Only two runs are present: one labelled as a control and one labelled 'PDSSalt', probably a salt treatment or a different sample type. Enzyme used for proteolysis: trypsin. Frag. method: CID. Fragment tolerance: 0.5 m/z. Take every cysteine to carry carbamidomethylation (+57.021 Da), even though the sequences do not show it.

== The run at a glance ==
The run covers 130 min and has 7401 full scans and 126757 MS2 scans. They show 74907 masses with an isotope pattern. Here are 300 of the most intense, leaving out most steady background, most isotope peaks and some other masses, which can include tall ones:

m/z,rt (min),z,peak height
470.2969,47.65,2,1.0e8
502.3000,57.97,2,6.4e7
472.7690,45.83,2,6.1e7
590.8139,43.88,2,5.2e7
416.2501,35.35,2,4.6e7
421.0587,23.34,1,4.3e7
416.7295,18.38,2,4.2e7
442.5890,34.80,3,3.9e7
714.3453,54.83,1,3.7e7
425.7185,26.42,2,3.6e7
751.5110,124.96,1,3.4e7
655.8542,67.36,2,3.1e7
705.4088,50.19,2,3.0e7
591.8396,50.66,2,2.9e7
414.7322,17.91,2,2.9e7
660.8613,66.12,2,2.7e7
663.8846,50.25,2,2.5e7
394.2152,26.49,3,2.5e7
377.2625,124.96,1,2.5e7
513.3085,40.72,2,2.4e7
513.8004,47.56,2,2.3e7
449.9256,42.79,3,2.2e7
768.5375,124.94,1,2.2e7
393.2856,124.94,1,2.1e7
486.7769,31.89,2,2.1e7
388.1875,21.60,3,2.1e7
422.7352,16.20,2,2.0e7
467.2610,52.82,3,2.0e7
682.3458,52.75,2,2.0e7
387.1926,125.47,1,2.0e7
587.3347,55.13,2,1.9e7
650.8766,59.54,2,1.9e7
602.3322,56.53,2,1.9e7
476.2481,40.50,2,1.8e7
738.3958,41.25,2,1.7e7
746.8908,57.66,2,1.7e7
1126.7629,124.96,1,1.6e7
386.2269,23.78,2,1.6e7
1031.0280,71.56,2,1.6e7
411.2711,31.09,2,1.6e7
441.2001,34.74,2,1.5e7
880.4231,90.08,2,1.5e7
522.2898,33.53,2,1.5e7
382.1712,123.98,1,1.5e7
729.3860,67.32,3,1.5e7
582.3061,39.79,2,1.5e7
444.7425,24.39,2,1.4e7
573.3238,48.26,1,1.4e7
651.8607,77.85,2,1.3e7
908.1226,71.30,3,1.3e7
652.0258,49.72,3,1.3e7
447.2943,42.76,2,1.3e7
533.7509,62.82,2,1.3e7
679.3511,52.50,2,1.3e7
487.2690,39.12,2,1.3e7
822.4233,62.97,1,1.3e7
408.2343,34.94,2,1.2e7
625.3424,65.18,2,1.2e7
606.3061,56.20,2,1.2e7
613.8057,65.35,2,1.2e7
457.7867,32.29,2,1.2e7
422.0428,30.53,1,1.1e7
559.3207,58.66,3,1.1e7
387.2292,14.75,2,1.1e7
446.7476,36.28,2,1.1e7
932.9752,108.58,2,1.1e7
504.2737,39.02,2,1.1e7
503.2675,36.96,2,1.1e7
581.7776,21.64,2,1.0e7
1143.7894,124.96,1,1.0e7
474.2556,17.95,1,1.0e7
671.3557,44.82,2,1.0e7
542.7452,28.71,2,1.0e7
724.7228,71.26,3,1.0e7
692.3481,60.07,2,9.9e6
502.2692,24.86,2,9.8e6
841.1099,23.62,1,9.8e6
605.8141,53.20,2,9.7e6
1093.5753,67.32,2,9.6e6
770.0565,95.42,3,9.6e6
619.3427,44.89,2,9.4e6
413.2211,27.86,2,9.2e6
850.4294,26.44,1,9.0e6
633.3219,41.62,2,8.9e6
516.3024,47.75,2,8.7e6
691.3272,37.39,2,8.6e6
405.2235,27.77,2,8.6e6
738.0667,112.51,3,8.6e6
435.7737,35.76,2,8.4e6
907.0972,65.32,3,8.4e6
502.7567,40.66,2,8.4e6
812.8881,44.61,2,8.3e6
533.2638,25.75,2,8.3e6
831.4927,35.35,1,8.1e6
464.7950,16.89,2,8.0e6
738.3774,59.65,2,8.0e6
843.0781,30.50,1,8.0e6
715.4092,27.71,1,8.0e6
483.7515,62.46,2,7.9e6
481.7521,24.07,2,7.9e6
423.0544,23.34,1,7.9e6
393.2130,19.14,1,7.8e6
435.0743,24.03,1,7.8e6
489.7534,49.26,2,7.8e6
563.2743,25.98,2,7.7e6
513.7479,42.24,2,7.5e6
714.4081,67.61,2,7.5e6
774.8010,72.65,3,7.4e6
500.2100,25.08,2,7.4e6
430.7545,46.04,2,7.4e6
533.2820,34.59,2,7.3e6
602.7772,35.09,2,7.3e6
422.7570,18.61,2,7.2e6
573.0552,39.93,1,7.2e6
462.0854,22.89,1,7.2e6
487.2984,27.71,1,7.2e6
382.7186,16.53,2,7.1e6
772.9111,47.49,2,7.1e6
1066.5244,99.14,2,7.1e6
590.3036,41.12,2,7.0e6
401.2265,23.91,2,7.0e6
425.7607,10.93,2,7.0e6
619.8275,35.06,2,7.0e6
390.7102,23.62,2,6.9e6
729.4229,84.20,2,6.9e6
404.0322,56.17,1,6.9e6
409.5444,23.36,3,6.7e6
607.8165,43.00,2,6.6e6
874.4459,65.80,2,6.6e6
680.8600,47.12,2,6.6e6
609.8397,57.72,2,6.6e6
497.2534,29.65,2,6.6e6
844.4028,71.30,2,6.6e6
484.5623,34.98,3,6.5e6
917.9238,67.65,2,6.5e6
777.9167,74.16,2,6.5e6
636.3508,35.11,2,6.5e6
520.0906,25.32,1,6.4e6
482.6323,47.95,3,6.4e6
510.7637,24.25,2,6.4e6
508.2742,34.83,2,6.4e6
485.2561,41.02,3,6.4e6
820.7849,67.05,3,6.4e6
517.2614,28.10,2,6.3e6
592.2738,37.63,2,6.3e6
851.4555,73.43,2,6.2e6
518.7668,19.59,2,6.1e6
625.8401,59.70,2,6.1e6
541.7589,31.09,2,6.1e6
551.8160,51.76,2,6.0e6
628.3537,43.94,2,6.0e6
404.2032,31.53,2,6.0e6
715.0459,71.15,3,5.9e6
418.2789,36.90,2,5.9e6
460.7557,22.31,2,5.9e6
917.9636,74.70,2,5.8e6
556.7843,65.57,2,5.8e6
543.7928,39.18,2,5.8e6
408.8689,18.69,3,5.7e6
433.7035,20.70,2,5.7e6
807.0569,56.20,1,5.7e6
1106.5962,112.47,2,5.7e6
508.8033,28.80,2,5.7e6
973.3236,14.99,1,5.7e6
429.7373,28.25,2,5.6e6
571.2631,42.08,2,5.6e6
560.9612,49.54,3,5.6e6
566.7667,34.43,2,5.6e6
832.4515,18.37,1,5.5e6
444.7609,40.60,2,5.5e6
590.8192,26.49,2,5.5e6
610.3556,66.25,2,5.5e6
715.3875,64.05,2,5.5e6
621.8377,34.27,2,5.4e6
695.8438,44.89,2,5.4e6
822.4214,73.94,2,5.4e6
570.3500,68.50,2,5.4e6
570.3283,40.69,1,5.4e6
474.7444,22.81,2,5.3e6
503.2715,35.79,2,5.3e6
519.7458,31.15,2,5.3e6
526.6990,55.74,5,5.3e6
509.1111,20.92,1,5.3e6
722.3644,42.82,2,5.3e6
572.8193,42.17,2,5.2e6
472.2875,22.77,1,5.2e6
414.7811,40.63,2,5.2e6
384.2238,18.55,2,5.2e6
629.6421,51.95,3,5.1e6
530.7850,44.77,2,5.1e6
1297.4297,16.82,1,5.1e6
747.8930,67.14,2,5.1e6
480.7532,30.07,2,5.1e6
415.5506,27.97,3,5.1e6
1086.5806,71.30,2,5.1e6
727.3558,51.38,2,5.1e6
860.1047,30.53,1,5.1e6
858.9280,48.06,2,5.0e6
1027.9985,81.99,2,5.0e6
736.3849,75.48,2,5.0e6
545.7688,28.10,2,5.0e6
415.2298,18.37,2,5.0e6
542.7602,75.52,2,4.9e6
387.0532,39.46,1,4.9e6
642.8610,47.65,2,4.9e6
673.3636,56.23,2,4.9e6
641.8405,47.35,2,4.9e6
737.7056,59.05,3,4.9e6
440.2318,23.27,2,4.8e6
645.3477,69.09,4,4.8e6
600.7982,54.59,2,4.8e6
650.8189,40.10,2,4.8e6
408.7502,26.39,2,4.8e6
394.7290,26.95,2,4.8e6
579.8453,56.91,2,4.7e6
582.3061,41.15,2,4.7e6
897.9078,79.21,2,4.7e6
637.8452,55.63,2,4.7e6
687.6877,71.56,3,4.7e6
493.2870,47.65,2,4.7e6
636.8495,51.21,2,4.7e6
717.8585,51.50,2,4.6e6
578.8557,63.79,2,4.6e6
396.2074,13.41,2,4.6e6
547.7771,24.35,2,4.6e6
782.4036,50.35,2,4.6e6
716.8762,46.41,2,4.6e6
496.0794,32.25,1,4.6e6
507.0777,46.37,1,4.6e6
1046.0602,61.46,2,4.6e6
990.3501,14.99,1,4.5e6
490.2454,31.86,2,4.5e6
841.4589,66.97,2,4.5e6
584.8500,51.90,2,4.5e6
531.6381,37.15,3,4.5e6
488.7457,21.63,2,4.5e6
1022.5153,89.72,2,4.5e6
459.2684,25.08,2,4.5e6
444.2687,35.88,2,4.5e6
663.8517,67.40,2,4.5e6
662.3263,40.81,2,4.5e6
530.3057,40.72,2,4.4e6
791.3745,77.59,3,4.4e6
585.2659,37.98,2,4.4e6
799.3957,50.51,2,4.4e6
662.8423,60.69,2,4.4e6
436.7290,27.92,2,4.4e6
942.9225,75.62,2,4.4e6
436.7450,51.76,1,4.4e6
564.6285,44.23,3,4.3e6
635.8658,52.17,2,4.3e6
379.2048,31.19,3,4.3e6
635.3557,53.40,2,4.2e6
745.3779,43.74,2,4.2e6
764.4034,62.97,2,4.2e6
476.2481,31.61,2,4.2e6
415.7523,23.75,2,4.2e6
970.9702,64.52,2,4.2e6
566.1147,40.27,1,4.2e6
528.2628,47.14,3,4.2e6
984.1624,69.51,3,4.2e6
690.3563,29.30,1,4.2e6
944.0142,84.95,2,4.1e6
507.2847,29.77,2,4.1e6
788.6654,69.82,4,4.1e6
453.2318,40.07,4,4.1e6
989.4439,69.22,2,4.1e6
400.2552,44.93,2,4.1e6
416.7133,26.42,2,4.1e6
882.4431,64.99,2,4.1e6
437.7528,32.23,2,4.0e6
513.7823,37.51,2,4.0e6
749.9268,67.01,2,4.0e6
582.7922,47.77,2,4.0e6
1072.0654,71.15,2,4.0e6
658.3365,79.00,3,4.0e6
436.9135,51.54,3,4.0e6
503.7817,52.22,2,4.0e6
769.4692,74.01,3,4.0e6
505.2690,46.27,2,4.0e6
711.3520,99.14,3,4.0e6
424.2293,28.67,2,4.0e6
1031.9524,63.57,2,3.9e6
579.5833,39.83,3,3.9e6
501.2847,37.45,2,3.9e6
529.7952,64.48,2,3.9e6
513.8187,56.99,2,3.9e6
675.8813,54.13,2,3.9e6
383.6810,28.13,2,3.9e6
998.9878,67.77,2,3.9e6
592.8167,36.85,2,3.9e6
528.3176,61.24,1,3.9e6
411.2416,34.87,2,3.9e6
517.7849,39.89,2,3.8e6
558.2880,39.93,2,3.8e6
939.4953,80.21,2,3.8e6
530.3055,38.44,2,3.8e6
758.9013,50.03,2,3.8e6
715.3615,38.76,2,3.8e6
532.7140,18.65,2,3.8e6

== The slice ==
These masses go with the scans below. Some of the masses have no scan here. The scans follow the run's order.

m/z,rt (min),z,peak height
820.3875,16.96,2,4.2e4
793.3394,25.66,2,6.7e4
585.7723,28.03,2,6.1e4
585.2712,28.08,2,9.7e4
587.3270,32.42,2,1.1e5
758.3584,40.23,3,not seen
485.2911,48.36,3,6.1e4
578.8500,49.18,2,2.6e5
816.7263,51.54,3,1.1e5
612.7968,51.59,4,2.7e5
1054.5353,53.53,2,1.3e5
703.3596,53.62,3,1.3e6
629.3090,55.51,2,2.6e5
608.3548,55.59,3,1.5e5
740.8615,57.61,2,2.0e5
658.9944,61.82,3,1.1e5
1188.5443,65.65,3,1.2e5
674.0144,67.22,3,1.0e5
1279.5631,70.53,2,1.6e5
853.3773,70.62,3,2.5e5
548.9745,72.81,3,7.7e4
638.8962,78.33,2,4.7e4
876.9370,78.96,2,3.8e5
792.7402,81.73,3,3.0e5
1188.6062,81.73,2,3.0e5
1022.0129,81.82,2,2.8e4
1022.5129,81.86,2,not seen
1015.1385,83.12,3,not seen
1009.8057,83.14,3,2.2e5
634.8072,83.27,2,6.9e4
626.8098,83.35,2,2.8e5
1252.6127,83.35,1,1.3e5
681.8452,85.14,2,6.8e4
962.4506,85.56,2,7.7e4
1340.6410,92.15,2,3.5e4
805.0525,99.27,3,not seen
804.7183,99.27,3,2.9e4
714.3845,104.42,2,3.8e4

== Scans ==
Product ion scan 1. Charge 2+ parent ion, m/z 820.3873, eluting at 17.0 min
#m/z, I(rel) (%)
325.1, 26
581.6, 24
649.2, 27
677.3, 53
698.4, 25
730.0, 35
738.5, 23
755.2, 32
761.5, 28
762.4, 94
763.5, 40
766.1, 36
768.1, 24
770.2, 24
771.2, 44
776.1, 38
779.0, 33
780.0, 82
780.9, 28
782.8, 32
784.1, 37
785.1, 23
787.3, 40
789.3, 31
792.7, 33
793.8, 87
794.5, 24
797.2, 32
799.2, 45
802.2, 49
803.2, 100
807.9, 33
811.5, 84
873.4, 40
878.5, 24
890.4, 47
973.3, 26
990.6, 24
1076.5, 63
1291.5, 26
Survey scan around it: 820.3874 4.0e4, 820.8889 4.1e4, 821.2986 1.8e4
Marked peaks:
- 762.4: y7
- 890.4: y8
- 1076.5: y10
- 1291.5: y12
- 878.5: b8
- 811.5: prec-H2O^2
- 763.5: y7 iso1
Leading candidate: YGQSQSVQGQSQSQK (probable, 90%)

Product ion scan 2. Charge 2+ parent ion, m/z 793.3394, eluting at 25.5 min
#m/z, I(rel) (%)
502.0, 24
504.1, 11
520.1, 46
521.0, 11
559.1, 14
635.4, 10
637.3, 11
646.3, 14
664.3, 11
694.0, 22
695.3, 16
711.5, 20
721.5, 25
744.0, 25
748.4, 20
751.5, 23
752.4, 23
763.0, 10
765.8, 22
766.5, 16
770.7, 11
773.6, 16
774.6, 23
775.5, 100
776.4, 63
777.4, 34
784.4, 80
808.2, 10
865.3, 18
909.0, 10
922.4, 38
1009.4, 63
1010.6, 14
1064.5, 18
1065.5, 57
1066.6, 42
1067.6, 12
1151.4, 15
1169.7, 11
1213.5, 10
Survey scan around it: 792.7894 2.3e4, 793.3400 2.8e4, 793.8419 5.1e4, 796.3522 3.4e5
Marked peaks:
- 637.3: y6
- 751.5: y8
- 808.2: y9
- 865.3: y10
- 922.4: y11
- 1009.4: y12
- 1213.5: y14
- 664.3: b9
- 559.1: b8-H2O
- 646.3: b9-H2O
- 1151.4: b16-H2O
- 721.5: y18^2 or b10
- 784.4: prec-H2O^2
- 1010.6: y12 iso1
Leading candidate: SGGGGGGFSGGGGGGYGGQR (secure, 98%)

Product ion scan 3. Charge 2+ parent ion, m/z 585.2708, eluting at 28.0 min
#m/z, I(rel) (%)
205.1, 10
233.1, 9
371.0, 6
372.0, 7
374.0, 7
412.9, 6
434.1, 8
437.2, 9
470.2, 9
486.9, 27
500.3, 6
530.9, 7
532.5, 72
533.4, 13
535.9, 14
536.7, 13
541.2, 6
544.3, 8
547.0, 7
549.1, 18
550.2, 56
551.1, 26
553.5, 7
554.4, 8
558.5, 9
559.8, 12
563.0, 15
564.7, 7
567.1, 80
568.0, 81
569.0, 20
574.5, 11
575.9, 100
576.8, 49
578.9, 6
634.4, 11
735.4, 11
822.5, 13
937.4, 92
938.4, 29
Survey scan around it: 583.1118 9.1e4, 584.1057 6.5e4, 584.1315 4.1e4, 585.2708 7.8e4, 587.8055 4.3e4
Marked peaks:
- 434.1: y4
- 634.4: y6
- 735.4: y7
- 822.5: y8
- 937.4: y9
- 233.1: b2
- 205.1: a2
- 575.9: prec-H2O^2
- 938.4: y9 iso1
Leading candidate: TMDSTSLTADK (secure, 99%)

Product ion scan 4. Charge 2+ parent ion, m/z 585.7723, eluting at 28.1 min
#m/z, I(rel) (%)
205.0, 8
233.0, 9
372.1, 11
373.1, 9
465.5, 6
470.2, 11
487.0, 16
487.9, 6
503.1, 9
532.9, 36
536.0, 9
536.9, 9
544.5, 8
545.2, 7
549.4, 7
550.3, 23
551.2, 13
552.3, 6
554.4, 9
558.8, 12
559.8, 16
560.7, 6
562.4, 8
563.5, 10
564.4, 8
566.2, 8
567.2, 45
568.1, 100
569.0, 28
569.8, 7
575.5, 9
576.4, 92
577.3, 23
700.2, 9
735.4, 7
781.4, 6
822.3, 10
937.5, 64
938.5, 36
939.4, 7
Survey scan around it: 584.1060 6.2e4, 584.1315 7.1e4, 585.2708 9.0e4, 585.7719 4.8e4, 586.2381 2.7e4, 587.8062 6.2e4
Marked peaks:
- 735.4: y7
- 822.3: y8
- 937.5: y9
- 233.0: b2
- 536.0: b5
- 205.0: a2
- 576.4: prec-H2O^2
- 938.5: y9 iso1
Leading candidate: TMDSTSLTADK via the M+1 peak (uncertain, 55%); or another sequence or form (uncertain, 45%)

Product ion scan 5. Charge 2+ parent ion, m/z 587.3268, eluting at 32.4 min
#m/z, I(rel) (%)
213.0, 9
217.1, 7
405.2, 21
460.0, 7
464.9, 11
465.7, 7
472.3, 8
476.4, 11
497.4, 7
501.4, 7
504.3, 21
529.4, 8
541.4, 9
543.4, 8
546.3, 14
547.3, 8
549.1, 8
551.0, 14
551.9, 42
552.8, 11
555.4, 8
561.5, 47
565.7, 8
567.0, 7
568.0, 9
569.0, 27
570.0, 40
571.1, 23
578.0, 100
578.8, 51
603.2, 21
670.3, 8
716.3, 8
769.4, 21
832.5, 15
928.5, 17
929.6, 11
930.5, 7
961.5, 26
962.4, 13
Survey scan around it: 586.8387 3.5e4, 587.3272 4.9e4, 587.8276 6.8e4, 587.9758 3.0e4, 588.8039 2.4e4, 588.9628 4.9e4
Marked peaks:
- 405.2: y3
- 504.3: y4
- 603.2: y5
- 832.5: y7
- 961.5: y8
- 213.0: b2
- 670.3: b6
- 769.4: b7
- 472.3: y8-H2O^2
- 578.0: prec-H2O^2
- 962.4: y8 iso1
Leading candidate: VIETQVVTER (secure, 99%)

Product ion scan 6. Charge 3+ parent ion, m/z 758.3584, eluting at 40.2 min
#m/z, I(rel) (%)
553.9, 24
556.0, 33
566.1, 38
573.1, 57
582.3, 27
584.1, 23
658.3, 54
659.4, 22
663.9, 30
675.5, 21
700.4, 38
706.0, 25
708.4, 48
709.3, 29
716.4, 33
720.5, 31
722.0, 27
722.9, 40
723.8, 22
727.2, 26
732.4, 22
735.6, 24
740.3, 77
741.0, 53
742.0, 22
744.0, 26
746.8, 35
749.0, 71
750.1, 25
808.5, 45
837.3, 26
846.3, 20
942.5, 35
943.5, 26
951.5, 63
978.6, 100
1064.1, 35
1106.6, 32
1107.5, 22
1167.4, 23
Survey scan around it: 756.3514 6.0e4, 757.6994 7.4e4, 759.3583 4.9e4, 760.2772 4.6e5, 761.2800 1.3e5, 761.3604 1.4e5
Marked peaks:
- 658.3: y7
- 1167.4: y11
- 741.0: y14^2
- 951.5: y18^2
- 706.0: y20^3
- 1106.6: b11
- 553.9: b11^2
- 582.3: b12^2
- 663.9: b13^2
- 744.0: b14^2
- 808.5: b15^2
- 837.3: b16^2
- 978.6: b19^2
- 1064.1: b21^2
- 584.1: y11^2 or y6-NH3
- 659.4: y7 iso1
- 1107.5: b11 iso1
Leading candidate: SANVNHAVTIVGYCEGPGEGNK (probable, 90%)

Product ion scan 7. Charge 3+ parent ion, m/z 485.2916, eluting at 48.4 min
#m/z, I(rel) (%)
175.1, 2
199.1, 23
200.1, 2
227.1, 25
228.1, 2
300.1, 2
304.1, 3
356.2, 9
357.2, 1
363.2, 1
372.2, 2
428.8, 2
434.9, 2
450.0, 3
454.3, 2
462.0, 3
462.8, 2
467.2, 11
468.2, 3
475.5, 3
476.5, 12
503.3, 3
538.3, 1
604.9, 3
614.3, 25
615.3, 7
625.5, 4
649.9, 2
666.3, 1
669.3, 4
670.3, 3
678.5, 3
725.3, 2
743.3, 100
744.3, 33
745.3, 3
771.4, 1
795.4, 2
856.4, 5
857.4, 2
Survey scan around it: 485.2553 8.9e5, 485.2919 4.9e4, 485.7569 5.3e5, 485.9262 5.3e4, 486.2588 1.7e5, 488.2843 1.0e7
Marked peaks: none made
Leading candidate: no confident match

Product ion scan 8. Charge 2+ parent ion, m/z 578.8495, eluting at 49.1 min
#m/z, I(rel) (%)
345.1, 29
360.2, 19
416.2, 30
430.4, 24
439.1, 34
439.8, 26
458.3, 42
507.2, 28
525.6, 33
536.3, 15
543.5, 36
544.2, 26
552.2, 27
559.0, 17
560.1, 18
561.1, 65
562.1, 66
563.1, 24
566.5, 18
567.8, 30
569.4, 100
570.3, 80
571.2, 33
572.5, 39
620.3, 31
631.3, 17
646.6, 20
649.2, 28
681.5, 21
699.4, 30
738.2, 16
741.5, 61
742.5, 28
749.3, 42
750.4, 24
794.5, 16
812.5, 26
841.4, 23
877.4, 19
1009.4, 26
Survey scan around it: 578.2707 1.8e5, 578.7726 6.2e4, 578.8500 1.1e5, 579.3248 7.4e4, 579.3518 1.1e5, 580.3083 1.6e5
Marked peaks:
- 345.1: y3
- 458.3: y4
- 741.5: y7
- 416.2: b5
- 699.4: b8
- 812.5: b9
- 681.5: b8-H2O
- 794.5: b9-H2O
- 742.5: y7 iso1
Leading candidate: STAGVGIILPTK (probable, 90%)

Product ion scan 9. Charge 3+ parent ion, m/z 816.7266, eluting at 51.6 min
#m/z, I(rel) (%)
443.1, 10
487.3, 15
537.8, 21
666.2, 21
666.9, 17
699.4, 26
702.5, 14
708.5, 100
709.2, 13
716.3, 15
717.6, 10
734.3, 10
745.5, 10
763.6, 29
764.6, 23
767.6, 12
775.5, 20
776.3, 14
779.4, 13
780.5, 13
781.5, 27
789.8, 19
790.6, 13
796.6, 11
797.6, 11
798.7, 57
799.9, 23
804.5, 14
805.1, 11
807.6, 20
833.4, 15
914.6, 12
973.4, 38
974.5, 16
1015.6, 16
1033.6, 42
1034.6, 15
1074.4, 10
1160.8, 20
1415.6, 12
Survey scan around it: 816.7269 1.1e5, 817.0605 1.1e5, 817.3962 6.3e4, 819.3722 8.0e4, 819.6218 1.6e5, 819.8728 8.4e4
Marked peaks:
- 702.5: y5
- 973.4: y8
- 487.3: y8^2
- 1074.4: y9
- 537.8: y9^2
- 1415.6: y12
- 708.5: y12^2
- 914.6: y16^2
- 1160.8: y20^2
- 734.3: b6
- 833.4: b7
- 1033.6: b9
- 699.4: y12-H2O^2
- 716.3: b6-H2O
- 1015.6: b9-H2O
- 974.5: y8 iso1
- 1034.6: b9 iso1
Leading candidate: KAEEYLVSIPEDTPSSEFNHR (secure, 99%)

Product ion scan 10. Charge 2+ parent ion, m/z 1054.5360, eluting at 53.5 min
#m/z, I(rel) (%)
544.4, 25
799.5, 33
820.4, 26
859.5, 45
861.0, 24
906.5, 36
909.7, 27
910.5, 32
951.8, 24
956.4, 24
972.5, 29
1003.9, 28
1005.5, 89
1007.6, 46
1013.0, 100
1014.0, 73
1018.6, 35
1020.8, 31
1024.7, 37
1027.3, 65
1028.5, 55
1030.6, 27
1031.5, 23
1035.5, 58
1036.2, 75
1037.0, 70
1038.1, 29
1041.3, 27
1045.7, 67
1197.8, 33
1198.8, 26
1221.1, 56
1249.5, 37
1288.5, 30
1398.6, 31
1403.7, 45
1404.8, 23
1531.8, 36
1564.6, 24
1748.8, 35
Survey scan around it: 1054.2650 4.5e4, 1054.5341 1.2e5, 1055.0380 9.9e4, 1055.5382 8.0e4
Marked peaks:
- 544.4: y5
- 859.5: y8
- 1030.6: y10
- 1288.5: y12
- 1403.7: y13
- 1531.8: y14
- 820.4: b7
- 1249.5: b11
- 1564.6: b14
- 1748.8: b16
- 1045.7: prec-H2O^2
- 1404.8: y13 iso1
Leading candidate: FSTQIKDEEGNPAFAIVNK (probable, 90%)

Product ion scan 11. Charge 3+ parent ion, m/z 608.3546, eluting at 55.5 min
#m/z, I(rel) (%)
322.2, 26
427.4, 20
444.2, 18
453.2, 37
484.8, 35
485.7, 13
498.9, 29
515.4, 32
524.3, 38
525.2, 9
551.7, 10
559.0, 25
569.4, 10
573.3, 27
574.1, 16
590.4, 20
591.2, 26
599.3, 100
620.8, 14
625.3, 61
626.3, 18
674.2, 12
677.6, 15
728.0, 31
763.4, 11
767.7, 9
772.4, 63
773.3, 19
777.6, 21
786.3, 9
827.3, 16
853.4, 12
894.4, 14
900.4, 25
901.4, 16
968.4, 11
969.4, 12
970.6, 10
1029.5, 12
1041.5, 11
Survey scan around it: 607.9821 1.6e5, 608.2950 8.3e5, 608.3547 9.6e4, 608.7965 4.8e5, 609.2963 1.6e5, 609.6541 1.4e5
Marked peaks:
- 620.8: y11^2
- 677.6: y12^2
- 728.0: y13^2
- 777.6: y14^2
- 827.3: y15^2
- 853.4: b8
- 427.4: b8^2
- 625.3: b12^2
- 524.3: b10-H2O^2
Leading candidate: VAVVTINRPDALNALTR (probable, 90%)

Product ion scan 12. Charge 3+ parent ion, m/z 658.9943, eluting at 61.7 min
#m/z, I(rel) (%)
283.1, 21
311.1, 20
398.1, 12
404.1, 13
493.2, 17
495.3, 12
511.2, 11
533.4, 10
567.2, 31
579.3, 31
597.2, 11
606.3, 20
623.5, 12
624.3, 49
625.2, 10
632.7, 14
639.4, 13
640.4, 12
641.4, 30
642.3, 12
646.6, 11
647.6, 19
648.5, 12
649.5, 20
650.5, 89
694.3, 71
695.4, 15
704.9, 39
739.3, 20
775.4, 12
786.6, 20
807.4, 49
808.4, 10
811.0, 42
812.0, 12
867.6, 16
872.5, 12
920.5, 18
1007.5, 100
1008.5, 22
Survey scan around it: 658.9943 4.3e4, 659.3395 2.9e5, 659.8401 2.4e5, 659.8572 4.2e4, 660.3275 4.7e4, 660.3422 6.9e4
Marked peaks:
- 404.1: y4
- 567.2: y5
- 775.4: y14^2
- 811.0: y15^2
- 867.6: y16^2
- 704.9: b14^2
- 786.6: b15^2
- 872.5: b17^2
- 639.4: b13-H2O^2
Leading candidate: AGLIADAHGCLSELYATGR (probable, 90%)

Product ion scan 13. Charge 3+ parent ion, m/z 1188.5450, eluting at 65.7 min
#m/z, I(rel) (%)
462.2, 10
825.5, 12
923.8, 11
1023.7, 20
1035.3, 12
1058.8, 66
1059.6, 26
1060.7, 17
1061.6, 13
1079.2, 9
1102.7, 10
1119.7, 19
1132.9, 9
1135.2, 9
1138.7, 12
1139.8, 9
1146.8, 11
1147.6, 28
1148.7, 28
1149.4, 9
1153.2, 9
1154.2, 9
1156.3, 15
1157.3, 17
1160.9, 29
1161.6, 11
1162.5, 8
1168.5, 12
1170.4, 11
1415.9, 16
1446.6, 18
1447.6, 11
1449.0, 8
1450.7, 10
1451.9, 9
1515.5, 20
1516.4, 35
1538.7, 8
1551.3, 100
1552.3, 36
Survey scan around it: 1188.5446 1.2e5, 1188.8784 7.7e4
Marked peaks:
- 462.2: y5
- 1446.6: y14
- 825.5: b14^2
- 923.8: b16^2
- 1058.8: b19^2
- 1515.5: b27^2
- 1168.5: b11-H2O
- 1147.6: b21-H2O^2
- 1450.7: b26^2 or y26-H2O^2
- 1447.6: y14 iso1
Leading candidate: LSGDDVGELHYHYYPVQAAPVEQEMAEAPSAST via the M+2 peak (probable, 85%); or another sequence or form (outside chance, 15%)

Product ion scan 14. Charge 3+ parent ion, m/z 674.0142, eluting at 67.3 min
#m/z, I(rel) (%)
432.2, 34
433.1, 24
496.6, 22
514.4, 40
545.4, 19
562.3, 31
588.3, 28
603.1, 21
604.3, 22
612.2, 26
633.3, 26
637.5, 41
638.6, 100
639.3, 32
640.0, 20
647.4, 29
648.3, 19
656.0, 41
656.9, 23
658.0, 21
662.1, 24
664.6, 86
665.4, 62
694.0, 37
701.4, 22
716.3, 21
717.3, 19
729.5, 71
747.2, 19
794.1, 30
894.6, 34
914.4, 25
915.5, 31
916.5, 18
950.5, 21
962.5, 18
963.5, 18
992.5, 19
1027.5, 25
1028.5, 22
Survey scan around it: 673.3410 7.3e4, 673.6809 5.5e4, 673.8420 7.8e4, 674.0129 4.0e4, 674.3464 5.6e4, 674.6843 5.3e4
Marked peaks:
- 562.3: y5
- 633.3: y6
- 1027.5: y10
- 514.4: y10^2
- 992.5: b8
- 496.6: b8^2
- 545.4: b9^2
- 637.5: b11^2
- 694.0: b12^2
- 729.5: b13^2
- 794.1: b14^2
- 894.6: b16^2
Leading candidate: REYADFPLPIALAENSGR via the M+1 peak (probable, 85%); or another sequence or form (outside chance, 15%)

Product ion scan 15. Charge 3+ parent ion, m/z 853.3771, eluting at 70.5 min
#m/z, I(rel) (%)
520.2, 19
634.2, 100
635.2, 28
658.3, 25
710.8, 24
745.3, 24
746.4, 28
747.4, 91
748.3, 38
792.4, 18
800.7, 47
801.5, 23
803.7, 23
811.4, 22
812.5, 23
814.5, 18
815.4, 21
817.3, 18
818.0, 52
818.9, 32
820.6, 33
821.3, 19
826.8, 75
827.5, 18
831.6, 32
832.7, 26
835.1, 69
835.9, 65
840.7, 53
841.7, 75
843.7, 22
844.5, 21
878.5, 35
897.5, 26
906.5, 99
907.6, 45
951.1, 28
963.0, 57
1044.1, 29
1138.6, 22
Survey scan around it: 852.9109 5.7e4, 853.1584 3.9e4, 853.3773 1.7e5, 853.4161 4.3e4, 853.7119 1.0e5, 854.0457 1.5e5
Marked peaks:
- 520.2: y4
- 634.2: y5
- 747.4: y6
- 710.8: y12^2
- 792.4: y13^2
- 951.1: y16^2
- 1044.1: y18^2
- 658.3: b7
- 745.3: b8
- 1138.6: b11
- 814.5: b15^2
- 906.5: b17^2
- 963.0: b18^2
- 897.5: b17-H2O^2
- 635.2: y5 iso1
- 748.3: y6 iso1
Leading candidate: AATDIDASTEYNMEDALLNDETR (probable, 90%)

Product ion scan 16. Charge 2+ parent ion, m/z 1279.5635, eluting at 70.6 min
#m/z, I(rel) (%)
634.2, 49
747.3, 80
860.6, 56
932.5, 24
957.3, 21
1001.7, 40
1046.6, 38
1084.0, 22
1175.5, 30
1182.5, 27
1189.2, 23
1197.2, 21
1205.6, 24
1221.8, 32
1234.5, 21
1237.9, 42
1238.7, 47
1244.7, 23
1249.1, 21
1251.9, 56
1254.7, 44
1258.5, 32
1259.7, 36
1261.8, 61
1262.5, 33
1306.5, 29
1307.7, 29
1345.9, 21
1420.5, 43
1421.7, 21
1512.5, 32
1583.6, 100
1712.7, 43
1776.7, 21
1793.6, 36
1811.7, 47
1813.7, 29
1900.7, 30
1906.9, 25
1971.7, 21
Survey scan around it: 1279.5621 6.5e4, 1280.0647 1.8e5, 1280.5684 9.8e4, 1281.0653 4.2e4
Marked peaks:
- 634.2: y5
- 747.3: y6
- 1046.6: y9
- 1175.5: y10
- 1306.5: y11
- 1420.5: y12
- 1583.6: y13
- 1712.7: y14
- 1813.7: y15
- 1900.7: y16
- 1971.7: y17
- 1512.5: b14
- 1811.7: b17
- 957.3: b10-H2O
- 1234.5: b12-H2O
- 1793.6: b17-H2O
- 1906.9: b18-H2O
- 1307.7: y11 iso1
- 1421.7: y12 iso1
Leading candidate: AATDIDASTEYNMEDALLNDETR (secure, 99%)

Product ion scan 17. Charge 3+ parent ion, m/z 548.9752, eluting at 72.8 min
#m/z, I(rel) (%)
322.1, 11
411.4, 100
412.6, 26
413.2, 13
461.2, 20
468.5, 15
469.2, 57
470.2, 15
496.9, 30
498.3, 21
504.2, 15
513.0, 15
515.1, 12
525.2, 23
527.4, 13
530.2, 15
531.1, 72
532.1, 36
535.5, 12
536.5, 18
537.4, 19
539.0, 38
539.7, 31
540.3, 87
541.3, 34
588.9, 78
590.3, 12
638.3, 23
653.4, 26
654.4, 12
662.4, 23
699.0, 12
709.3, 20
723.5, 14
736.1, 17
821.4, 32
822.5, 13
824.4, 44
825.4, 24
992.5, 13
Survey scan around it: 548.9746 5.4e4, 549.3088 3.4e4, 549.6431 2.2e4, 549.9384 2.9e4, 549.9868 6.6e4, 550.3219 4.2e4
Marked peaks:
- 322.1: y2
- 469.2: y3
- 540.3: y4
- 653.4: y5
- 821.4: y7
- 411.4: y7^2
- 504.2: y9^2
- 525.2: b5
- 638.3: b6
- 709.3: b7
- 824.4: b8
- 461.2: b9^2
- 992.5: b10
- 496.9: b10^2
- 588.9: b12^2
- 662.4: b13^2
- 736.1: b14^2
- 470.2: y3 iso1
- 541.3: y4 iso1
- 654.4: y5 iso1
- 822.5: y7 iso1
- 825.4: b8 iso1
Leading candidate: KDPALLADPALAFFR (secure, 99%)

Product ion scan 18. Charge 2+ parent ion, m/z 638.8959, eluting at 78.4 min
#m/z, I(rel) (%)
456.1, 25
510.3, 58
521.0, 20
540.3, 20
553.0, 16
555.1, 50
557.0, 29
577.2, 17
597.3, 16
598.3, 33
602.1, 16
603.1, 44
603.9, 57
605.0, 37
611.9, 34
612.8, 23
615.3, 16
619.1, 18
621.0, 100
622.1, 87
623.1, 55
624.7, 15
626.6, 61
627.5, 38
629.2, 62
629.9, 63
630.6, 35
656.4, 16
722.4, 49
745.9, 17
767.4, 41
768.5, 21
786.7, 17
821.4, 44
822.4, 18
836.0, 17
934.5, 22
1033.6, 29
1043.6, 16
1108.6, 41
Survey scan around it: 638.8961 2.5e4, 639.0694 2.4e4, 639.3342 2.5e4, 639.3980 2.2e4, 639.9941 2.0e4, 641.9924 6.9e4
Marked peaks:
- 456.1: y4
- 656.4: y6
- 1108.6: y10
- 555.1: y10^2
- 821.4: b8
- 934.5: b9
- 1033.6: b10
- 629.9: prec-H2O^2
- 630.6: prec-NH3^2
- 822.4: b8 iso1
Leading candidate: APPEILSLLVPK (probable, 95%)

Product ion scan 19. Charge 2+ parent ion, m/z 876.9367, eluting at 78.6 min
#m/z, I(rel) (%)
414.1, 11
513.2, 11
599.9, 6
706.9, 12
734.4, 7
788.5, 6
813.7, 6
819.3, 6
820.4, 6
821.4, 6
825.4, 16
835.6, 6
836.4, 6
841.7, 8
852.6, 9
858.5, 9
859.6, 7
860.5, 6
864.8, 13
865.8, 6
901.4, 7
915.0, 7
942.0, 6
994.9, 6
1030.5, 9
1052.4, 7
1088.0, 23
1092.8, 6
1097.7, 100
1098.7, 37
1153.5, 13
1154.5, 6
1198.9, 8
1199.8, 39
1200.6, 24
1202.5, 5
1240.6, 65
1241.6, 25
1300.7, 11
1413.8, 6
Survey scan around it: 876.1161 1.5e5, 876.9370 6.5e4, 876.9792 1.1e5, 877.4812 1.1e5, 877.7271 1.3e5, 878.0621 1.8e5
Marked peaks:
- 825.4: y7
- 1052.4: y9
- 1153.5: y10
- 1300.7: y11
- 1413.8: y12
- 820.4: y14^2
- 1154.5: y10 iso1
Leading candidate: LPEIFTNLGLDYDDK (probable, 90%)

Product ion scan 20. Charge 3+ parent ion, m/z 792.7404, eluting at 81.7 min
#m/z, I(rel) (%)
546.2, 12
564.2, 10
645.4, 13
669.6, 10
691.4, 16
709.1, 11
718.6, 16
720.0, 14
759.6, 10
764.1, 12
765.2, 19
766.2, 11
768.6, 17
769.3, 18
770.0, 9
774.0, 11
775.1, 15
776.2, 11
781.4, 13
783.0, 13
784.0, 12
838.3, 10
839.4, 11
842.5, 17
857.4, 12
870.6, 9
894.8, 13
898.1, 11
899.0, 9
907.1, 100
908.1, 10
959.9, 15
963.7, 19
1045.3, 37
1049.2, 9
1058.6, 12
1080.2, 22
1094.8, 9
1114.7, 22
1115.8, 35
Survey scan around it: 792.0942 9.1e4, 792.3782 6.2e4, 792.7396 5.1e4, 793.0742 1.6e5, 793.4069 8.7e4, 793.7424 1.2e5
Marked peaks:
- 645.4: y5
- 1058.6: y9
- 709.1: y13^2
- 907.1: y17^2
- 963.7: y18^2
- 1045.3: y19^2
- 1094.8: y20^2
- 564.2: b5
- 1080.2: b20^2
- 1115.8: b21^2
Leading candidate: STVYLPADIDSGVDGQIWQLAK (probable, 90%)

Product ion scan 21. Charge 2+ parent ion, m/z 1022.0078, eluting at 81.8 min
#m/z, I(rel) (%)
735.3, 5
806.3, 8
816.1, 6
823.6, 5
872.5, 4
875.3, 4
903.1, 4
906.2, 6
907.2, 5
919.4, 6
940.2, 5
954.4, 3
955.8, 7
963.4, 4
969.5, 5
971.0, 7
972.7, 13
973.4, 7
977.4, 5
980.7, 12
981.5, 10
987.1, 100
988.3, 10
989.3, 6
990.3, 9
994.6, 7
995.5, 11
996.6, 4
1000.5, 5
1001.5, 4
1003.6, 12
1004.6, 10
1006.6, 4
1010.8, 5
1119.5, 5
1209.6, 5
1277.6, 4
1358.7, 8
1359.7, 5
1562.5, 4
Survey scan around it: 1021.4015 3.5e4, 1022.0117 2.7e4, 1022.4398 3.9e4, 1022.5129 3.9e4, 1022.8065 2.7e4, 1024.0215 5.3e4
Marked peaks:
- 735.3: y6
- 806.3: y7
- 919.4: y8
- 990.3: y9
- 1119.5: y10
- 972.7: y17^2
- 973.4: y9-NH3
- 1209.6: a11
Leading candidate: VGLYYDNVEALALFDGQR (probable, 85%); or another sequence or form (outside chance, 15%)

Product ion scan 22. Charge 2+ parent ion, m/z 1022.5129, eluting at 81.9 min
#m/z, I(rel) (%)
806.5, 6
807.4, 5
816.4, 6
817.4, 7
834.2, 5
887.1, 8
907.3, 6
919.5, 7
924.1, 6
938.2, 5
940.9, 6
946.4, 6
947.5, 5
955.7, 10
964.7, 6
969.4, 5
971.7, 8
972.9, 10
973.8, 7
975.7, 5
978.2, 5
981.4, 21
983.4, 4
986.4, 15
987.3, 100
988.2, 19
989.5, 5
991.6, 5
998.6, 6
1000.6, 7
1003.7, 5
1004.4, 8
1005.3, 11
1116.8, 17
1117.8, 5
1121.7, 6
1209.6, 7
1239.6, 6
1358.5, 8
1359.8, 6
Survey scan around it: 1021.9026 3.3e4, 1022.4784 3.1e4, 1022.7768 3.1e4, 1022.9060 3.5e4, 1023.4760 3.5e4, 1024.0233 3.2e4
Marked peaks:
- 806.5: y7
- 919.5: y8
- 972.9: y17^2
- 907.3: b8-NH3
- 1209.6: a11
Leading candidate: VGLYYDNVEALALFDGQR via the M+1 peak (favoured, 65%); or another sequence or form (outside chance, 35%)

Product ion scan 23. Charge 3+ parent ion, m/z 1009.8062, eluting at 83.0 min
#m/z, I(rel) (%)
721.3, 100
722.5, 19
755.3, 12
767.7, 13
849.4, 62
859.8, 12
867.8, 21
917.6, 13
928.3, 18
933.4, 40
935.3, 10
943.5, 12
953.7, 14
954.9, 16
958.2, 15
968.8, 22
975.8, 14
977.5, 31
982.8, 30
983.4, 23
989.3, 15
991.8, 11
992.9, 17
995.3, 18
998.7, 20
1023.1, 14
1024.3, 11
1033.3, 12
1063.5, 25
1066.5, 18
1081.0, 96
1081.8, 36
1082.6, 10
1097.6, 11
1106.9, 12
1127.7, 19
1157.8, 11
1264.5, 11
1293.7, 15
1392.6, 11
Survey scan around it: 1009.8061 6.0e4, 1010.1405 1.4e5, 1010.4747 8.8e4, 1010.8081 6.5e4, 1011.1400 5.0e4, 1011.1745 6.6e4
Marked peaks:
- 721.3: y7
- 849.4: y8
- 1063.5: y10
- 1293.7: y12
- 755.3: b10
- 867.8: b19^2
- 933.4: b20^2
- 982.8: b21^2
- 1033.3: b22^2
- 1081.0: b23-H2O^2
- 722.5: y7 iso1
Leading candidate: AAPGGGGATDAGPEDSFFEMVTLQPGGVYTK (uncertain, 60%); or another sequence or form (uncertain, 40%)

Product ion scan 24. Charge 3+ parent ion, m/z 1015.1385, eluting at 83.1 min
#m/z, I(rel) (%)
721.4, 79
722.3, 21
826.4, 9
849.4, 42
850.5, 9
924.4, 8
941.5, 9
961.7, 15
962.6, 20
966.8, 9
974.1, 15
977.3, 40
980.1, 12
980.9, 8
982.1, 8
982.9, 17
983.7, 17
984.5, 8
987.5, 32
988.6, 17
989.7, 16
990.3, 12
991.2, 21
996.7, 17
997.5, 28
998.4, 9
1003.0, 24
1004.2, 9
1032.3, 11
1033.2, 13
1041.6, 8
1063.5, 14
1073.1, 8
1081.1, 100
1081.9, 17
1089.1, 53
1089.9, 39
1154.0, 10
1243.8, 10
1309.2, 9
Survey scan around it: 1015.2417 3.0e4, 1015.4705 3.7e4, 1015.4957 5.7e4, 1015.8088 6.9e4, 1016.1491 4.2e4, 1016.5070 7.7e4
Marked peaks:
- 721.4: y7
- 849.4: y8
- 962.6: y9
- 1063.5: y10
- 1081.1: y19^2
- 826.4: b11
- 941.5: b20^2
- 991.2: b21^2
- 1041.6: b22^2
- 982.1: b21-H2O^2
- 1089.1: b23-H2O^2
- 722.3: y7 iso1
- 850.5: y8 iso1
Leading candidate: AAPGGGGATDAGPEDSFFEM[+15.9949]VTLQPGGVYTK (probable, 90%)

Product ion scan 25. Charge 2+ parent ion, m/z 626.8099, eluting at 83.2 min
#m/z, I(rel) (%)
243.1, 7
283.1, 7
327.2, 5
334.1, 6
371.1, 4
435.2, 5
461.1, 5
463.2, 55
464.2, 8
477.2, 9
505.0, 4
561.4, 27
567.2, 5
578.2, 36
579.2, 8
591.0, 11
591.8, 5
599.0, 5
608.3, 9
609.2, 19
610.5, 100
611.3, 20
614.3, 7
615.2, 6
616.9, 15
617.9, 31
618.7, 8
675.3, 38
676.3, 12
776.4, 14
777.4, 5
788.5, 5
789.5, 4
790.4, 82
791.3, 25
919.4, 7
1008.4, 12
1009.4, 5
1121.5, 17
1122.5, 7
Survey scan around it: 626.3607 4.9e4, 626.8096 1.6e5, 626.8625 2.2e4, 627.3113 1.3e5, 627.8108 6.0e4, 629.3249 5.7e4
Marked peaks:
- 477.2: y4
- 675.3: y6
- 790.4: y7
- 919.4: y8
- 334.1: b3
- 463.2: b4
- 776.4: b7
- 1008.4: b9
- 1121.5: b10
- 435.2: a4
- 578.2: y5 or b5
- 617.9: prec-H2O^2
- 464.2: b4 iso1
- 676.3: y6 iso1
- 777.4: b7 iso1
- 791.3: y7 iso1
- 1009.4: b9 iso1
- 1122.5: b10 iso1
Leading candidate: GYLEDPTTMLL (secure, 99%)

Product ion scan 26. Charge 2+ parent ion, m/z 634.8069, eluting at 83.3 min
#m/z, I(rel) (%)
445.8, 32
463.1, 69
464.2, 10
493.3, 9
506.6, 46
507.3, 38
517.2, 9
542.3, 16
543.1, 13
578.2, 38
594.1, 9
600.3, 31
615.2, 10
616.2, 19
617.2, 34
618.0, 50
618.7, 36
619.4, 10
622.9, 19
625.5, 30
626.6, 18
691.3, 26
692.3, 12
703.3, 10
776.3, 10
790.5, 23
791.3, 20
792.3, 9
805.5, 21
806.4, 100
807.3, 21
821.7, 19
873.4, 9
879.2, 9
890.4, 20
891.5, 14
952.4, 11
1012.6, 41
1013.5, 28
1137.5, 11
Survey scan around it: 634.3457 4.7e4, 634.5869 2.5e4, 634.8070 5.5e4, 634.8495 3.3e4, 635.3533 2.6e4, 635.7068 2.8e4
Compared with scan 25, the neutral mass is about 15.99 Da heavier. Shared peaks include that scan's b4 and b7. Shifted by that mass: scan 25's b10 to 1137.5, y4 to 493.3, y6 to 691.3, y7 to 806.4.
Marked peaks:
- 493.3: y4
- 594.1: y5
- 691.3: y6
- 806.4: y7
- 463.1: b4
- 578.2: b5
- 776.3: b7
- 1137.5: b10
- 464.2: b4 iso1
- 692.3: y6 iso1
- 807.3: y7 iso1
Leading candidate: GYLEDPTTM[+15.9949]LL (secure, 98%)

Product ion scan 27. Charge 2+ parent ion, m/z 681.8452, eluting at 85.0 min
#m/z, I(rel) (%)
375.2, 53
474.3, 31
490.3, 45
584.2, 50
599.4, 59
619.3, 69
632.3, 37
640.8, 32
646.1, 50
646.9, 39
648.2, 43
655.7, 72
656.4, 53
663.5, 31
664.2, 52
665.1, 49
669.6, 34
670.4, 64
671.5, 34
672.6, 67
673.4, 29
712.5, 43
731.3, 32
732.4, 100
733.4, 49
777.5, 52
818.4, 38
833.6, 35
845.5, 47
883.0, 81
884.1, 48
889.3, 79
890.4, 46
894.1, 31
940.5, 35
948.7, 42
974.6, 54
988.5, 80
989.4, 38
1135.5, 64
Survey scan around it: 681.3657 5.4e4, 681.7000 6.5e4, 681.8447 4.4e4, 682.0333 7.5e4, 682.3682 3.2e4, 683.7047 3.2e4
Marked peaks:
- 584.2: y4
- 731.3: y5
- 818.4: y6
- 889.3: y7
- 988.5: y8
- 1135.5: y9
- 375.2: b3
- 474.3: b4
- 632.3: b6
- 672.6: prec-H2O^2
- 890.4: y7 iso1
- 989.4: y8 iso1
Leading candidate: NLFVASFFFDR (secure, 99%)

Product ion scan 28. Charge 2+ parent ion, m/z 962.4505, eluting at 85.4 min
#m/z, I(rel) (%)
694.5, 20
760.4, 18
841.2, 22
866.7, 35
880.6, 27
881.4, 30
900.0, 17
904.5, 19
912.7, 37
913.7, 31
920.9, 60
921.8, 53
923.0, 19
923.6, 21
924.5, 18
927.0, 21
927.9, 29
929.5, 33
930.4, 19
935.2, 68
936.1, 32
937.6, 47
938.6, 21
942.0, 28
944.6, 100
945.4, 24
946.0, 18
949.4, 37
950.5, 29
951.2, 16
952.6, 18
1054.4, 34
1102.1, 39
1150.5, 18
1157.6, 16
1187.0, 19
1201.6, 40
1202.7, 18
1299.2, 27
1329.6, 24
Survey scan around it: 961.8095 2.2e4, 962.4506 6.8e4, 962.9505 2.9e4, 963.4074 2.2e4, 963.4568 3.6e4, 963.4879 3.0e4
Marked peaks:
- 694.5: y6
- 841.2: y7
- 1054.4: y9
- 1201.6: y10
- 1329.6: y11
- 927.0: y15^2
- 1202.7: y10 iso1
Leading candidate: AFDNFQFVNFSEIMSK (uncertain, 55%); or AFDNFQFVNFTDIMSK (outside chance, 30%); or another sequence or form (outside chance, 15%)
Another sequence also explains some of the peaks.

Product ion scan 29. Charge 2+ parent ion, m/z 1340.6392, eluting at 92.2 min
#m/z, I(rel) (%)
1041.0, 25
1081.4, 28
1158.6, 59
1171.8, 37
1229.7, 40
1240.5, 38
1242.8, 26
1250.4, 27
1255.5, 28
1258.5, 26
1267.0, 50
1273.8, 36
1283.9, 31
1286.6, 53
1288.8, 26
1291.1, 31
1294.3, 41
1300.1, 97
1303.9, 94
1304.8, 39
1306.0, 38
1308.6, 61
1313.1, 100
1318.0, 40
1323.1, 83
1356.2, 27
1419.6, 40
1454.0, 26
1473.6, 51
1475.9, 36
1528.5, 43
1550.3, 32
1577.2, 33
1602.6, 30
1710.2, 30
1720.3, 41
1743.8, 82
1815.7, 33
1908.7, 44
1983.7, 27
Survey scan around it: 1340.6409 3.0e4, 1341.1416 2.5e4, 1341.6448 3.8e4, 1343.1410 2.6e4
Marked peaks:
- 1473.6: y13
- 1743.8: y17
- 1283.9: y24^2
Leading candidate: NPEEIPWAAAGAEYVVESTGVFTDK (outside chance, 25%); or another sequence or form (favoured, 75%)

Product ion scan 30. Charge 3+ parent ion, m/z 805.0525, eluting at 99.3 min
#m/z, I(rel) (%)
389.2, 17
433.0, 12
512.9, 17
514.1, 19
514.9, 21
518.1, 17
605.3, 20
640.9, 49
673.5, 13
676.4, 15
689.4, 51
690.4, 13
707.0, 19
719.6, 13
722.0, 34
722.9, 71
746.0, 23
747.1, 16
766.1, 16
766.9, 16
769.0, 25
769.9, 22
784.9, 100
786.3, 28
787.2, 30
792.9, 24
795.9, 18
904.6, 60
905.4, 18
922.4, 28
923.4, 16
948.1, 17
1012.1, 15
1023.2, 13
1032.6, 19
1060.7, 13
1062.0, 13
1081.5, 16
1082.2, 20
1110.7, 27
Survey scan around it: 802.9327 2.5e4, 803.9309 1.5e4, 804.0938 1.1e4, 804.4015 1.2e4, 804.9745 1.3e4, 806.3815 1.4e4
Marked peaks:
- 389.2: y3
- 605.3: y5
- 676.4: y6
- 922.4: y8
- 1023.2: b9
- 689.4: b12^2
- 746.0: b13^2
- 904.6: b16^2
- 948.1: b17^2
- 1110.7: b20-H2O^2
- 518.1: y4 or y9^2
- 923.4: y8 iso1
Leading candidate: CLVDGADEYLQLLDMASETIR via the M+1 peak (probable, 90%)

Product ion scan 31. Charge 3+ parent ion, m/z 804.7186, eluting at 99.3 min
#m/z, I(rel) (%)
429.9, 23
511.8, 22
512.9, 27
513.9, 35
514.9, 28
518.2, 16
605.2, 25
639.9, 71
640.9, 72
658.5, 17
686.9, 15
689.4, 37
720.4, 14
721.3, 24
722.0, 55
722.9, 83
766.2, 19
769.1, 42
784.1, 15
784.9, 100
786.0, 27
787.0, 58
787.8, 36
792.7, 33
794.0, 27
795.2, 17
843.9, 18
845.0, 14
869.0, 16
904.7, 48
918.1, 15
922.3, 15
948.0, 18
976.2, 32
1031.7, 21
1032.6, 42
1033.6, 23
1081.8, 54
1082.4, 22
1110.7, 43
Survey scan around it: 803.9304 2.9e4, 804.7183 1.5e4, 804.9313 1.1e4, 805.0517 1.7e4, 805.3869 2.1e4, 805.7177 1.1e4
Marked peaks:
- 518.2: y4
- 605.2: y5
- 922.3: y8
- 689.4: b12^2
- 869.0: b15^2
- 904.7: b16^2
- 948.0: b17^2
- 1110.7: b20-H2O^2
Leading candidate: CLVDGADEYLQLLDMASETIR (uncertain, 60%); or another sequence or form (uncertain, 40%)

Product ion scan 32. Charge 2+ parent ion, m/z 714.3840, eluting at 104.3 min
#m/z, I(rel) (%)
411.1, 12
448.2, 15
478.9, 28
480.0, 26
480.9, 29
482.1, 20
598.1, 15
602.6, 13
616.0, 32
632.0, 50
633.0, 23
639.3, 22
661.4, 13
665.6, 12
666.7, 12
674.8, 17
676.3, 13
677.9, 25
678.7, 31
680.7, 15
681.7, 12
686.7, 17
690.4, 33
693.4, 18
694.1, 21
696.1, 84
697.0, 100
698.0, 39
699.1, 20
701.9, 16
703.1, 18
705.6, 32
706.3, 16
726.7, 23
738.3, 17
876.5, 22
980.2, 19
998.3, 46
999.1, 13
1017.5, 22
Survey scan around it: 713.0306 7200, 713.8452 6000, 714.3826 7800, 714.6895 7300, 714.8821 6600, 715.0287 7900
Marked peaks:
- 448.2: y4
- 690.4: y6
- 1017.5: y9
- 411.1: b4
- 639.3: b6
- 738.3: b7
- 705.6: prec-H2O^2
Leading candidate: [-17.0265]-QEAVVEVLESLTK (probable, 90%)

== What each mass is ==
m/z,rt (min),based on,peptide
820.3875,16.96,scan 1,YGQSQSVQGQSQSQK
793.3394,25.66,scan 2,SGGGGGGFSGGGGGGYGGQR
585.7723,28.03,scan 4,TMDSTSLTADK via the M+1 peak (uncertain)
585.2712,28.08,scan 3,TMDSTSLTADK
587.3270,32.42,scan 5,VIETQVVTER
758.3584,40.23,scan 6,SANVNHAVTIVGYCEGPGEGNK
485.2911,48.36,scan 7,no label
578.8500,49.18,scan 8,STAGVGIILPTK
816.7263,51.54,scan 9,KAEEYLVSIPEDTPSSEFNHR
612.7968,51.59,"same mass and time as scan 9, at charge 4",KAEEYLVSIPEDTPSSEFNHR
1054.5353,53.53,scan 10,FSTQIKDEEGNPAFAIVNK
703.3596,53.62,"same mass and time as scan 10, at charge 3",FSTQIKDEEGNPAFAIVNK
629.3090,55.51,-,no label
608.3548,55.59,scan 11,VAVVTINRPDALNALTR
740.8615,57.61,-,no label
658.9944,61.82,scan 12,AGLIADAHGCLSELYATGR
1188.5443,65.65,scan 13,LSGDDVGELHYHYYPVQAAPVEQEMAEAPSAST via the M+2 peak
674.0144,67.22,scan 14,REYADFPLPIALAENSGR via the M+1 peak
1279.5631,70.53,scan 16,AATDIDASTEYNMEDALLNDETR
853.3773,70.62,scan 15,AATDIDASTEYNMEDALLNDETR
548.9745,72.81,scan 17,KDPALLADPALAFFR
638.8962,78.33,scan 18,APPEILSLLVPK
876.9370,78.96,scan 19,LPEIFTNLGLDYDDK
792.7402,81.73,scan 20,STVYLPADIDSGVDGQIWQLAK
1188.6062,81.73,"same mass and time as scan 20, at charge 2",STVYLPADIDSGVDGQIWQLAK
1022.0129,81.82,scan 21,VGLYYDNVEALALFDGQR
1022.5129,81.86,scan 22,VGLYYDNVEALALFDGQR via the M+1 peak (uncertain)
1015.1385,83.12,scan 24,AAPGGGGATDAGPEDSFFEM[+15.9949]VTLQPGGVYTK
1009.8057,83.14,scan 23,AAPGGGGATDAGPEDSFFEMVTLQPGGVYTK (uncertain)
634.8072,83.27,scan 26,GYLEDPTTM[+15.9949]LL
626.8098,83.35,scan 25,GYLEDPTTMLL
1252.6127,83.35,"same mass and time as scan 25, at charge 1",GYLEDPTTMLL
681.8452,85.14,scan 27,NLFVASFFFDR
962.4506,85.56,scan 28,AFDNFQFVNFSEIMSK (uncertain)
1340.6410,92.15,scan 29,NPEEIPWAAAGAEYVVESTGVFTDK (only a guess)
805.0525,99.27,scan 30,CLVDGADEYLQLLDMASETIR via the M+1 peak
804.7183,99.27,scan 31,CLVDGADEYLQLLDMASETIR (uncertain)
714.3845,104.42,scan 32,[-17.0265]-QEAVVEVLESLTK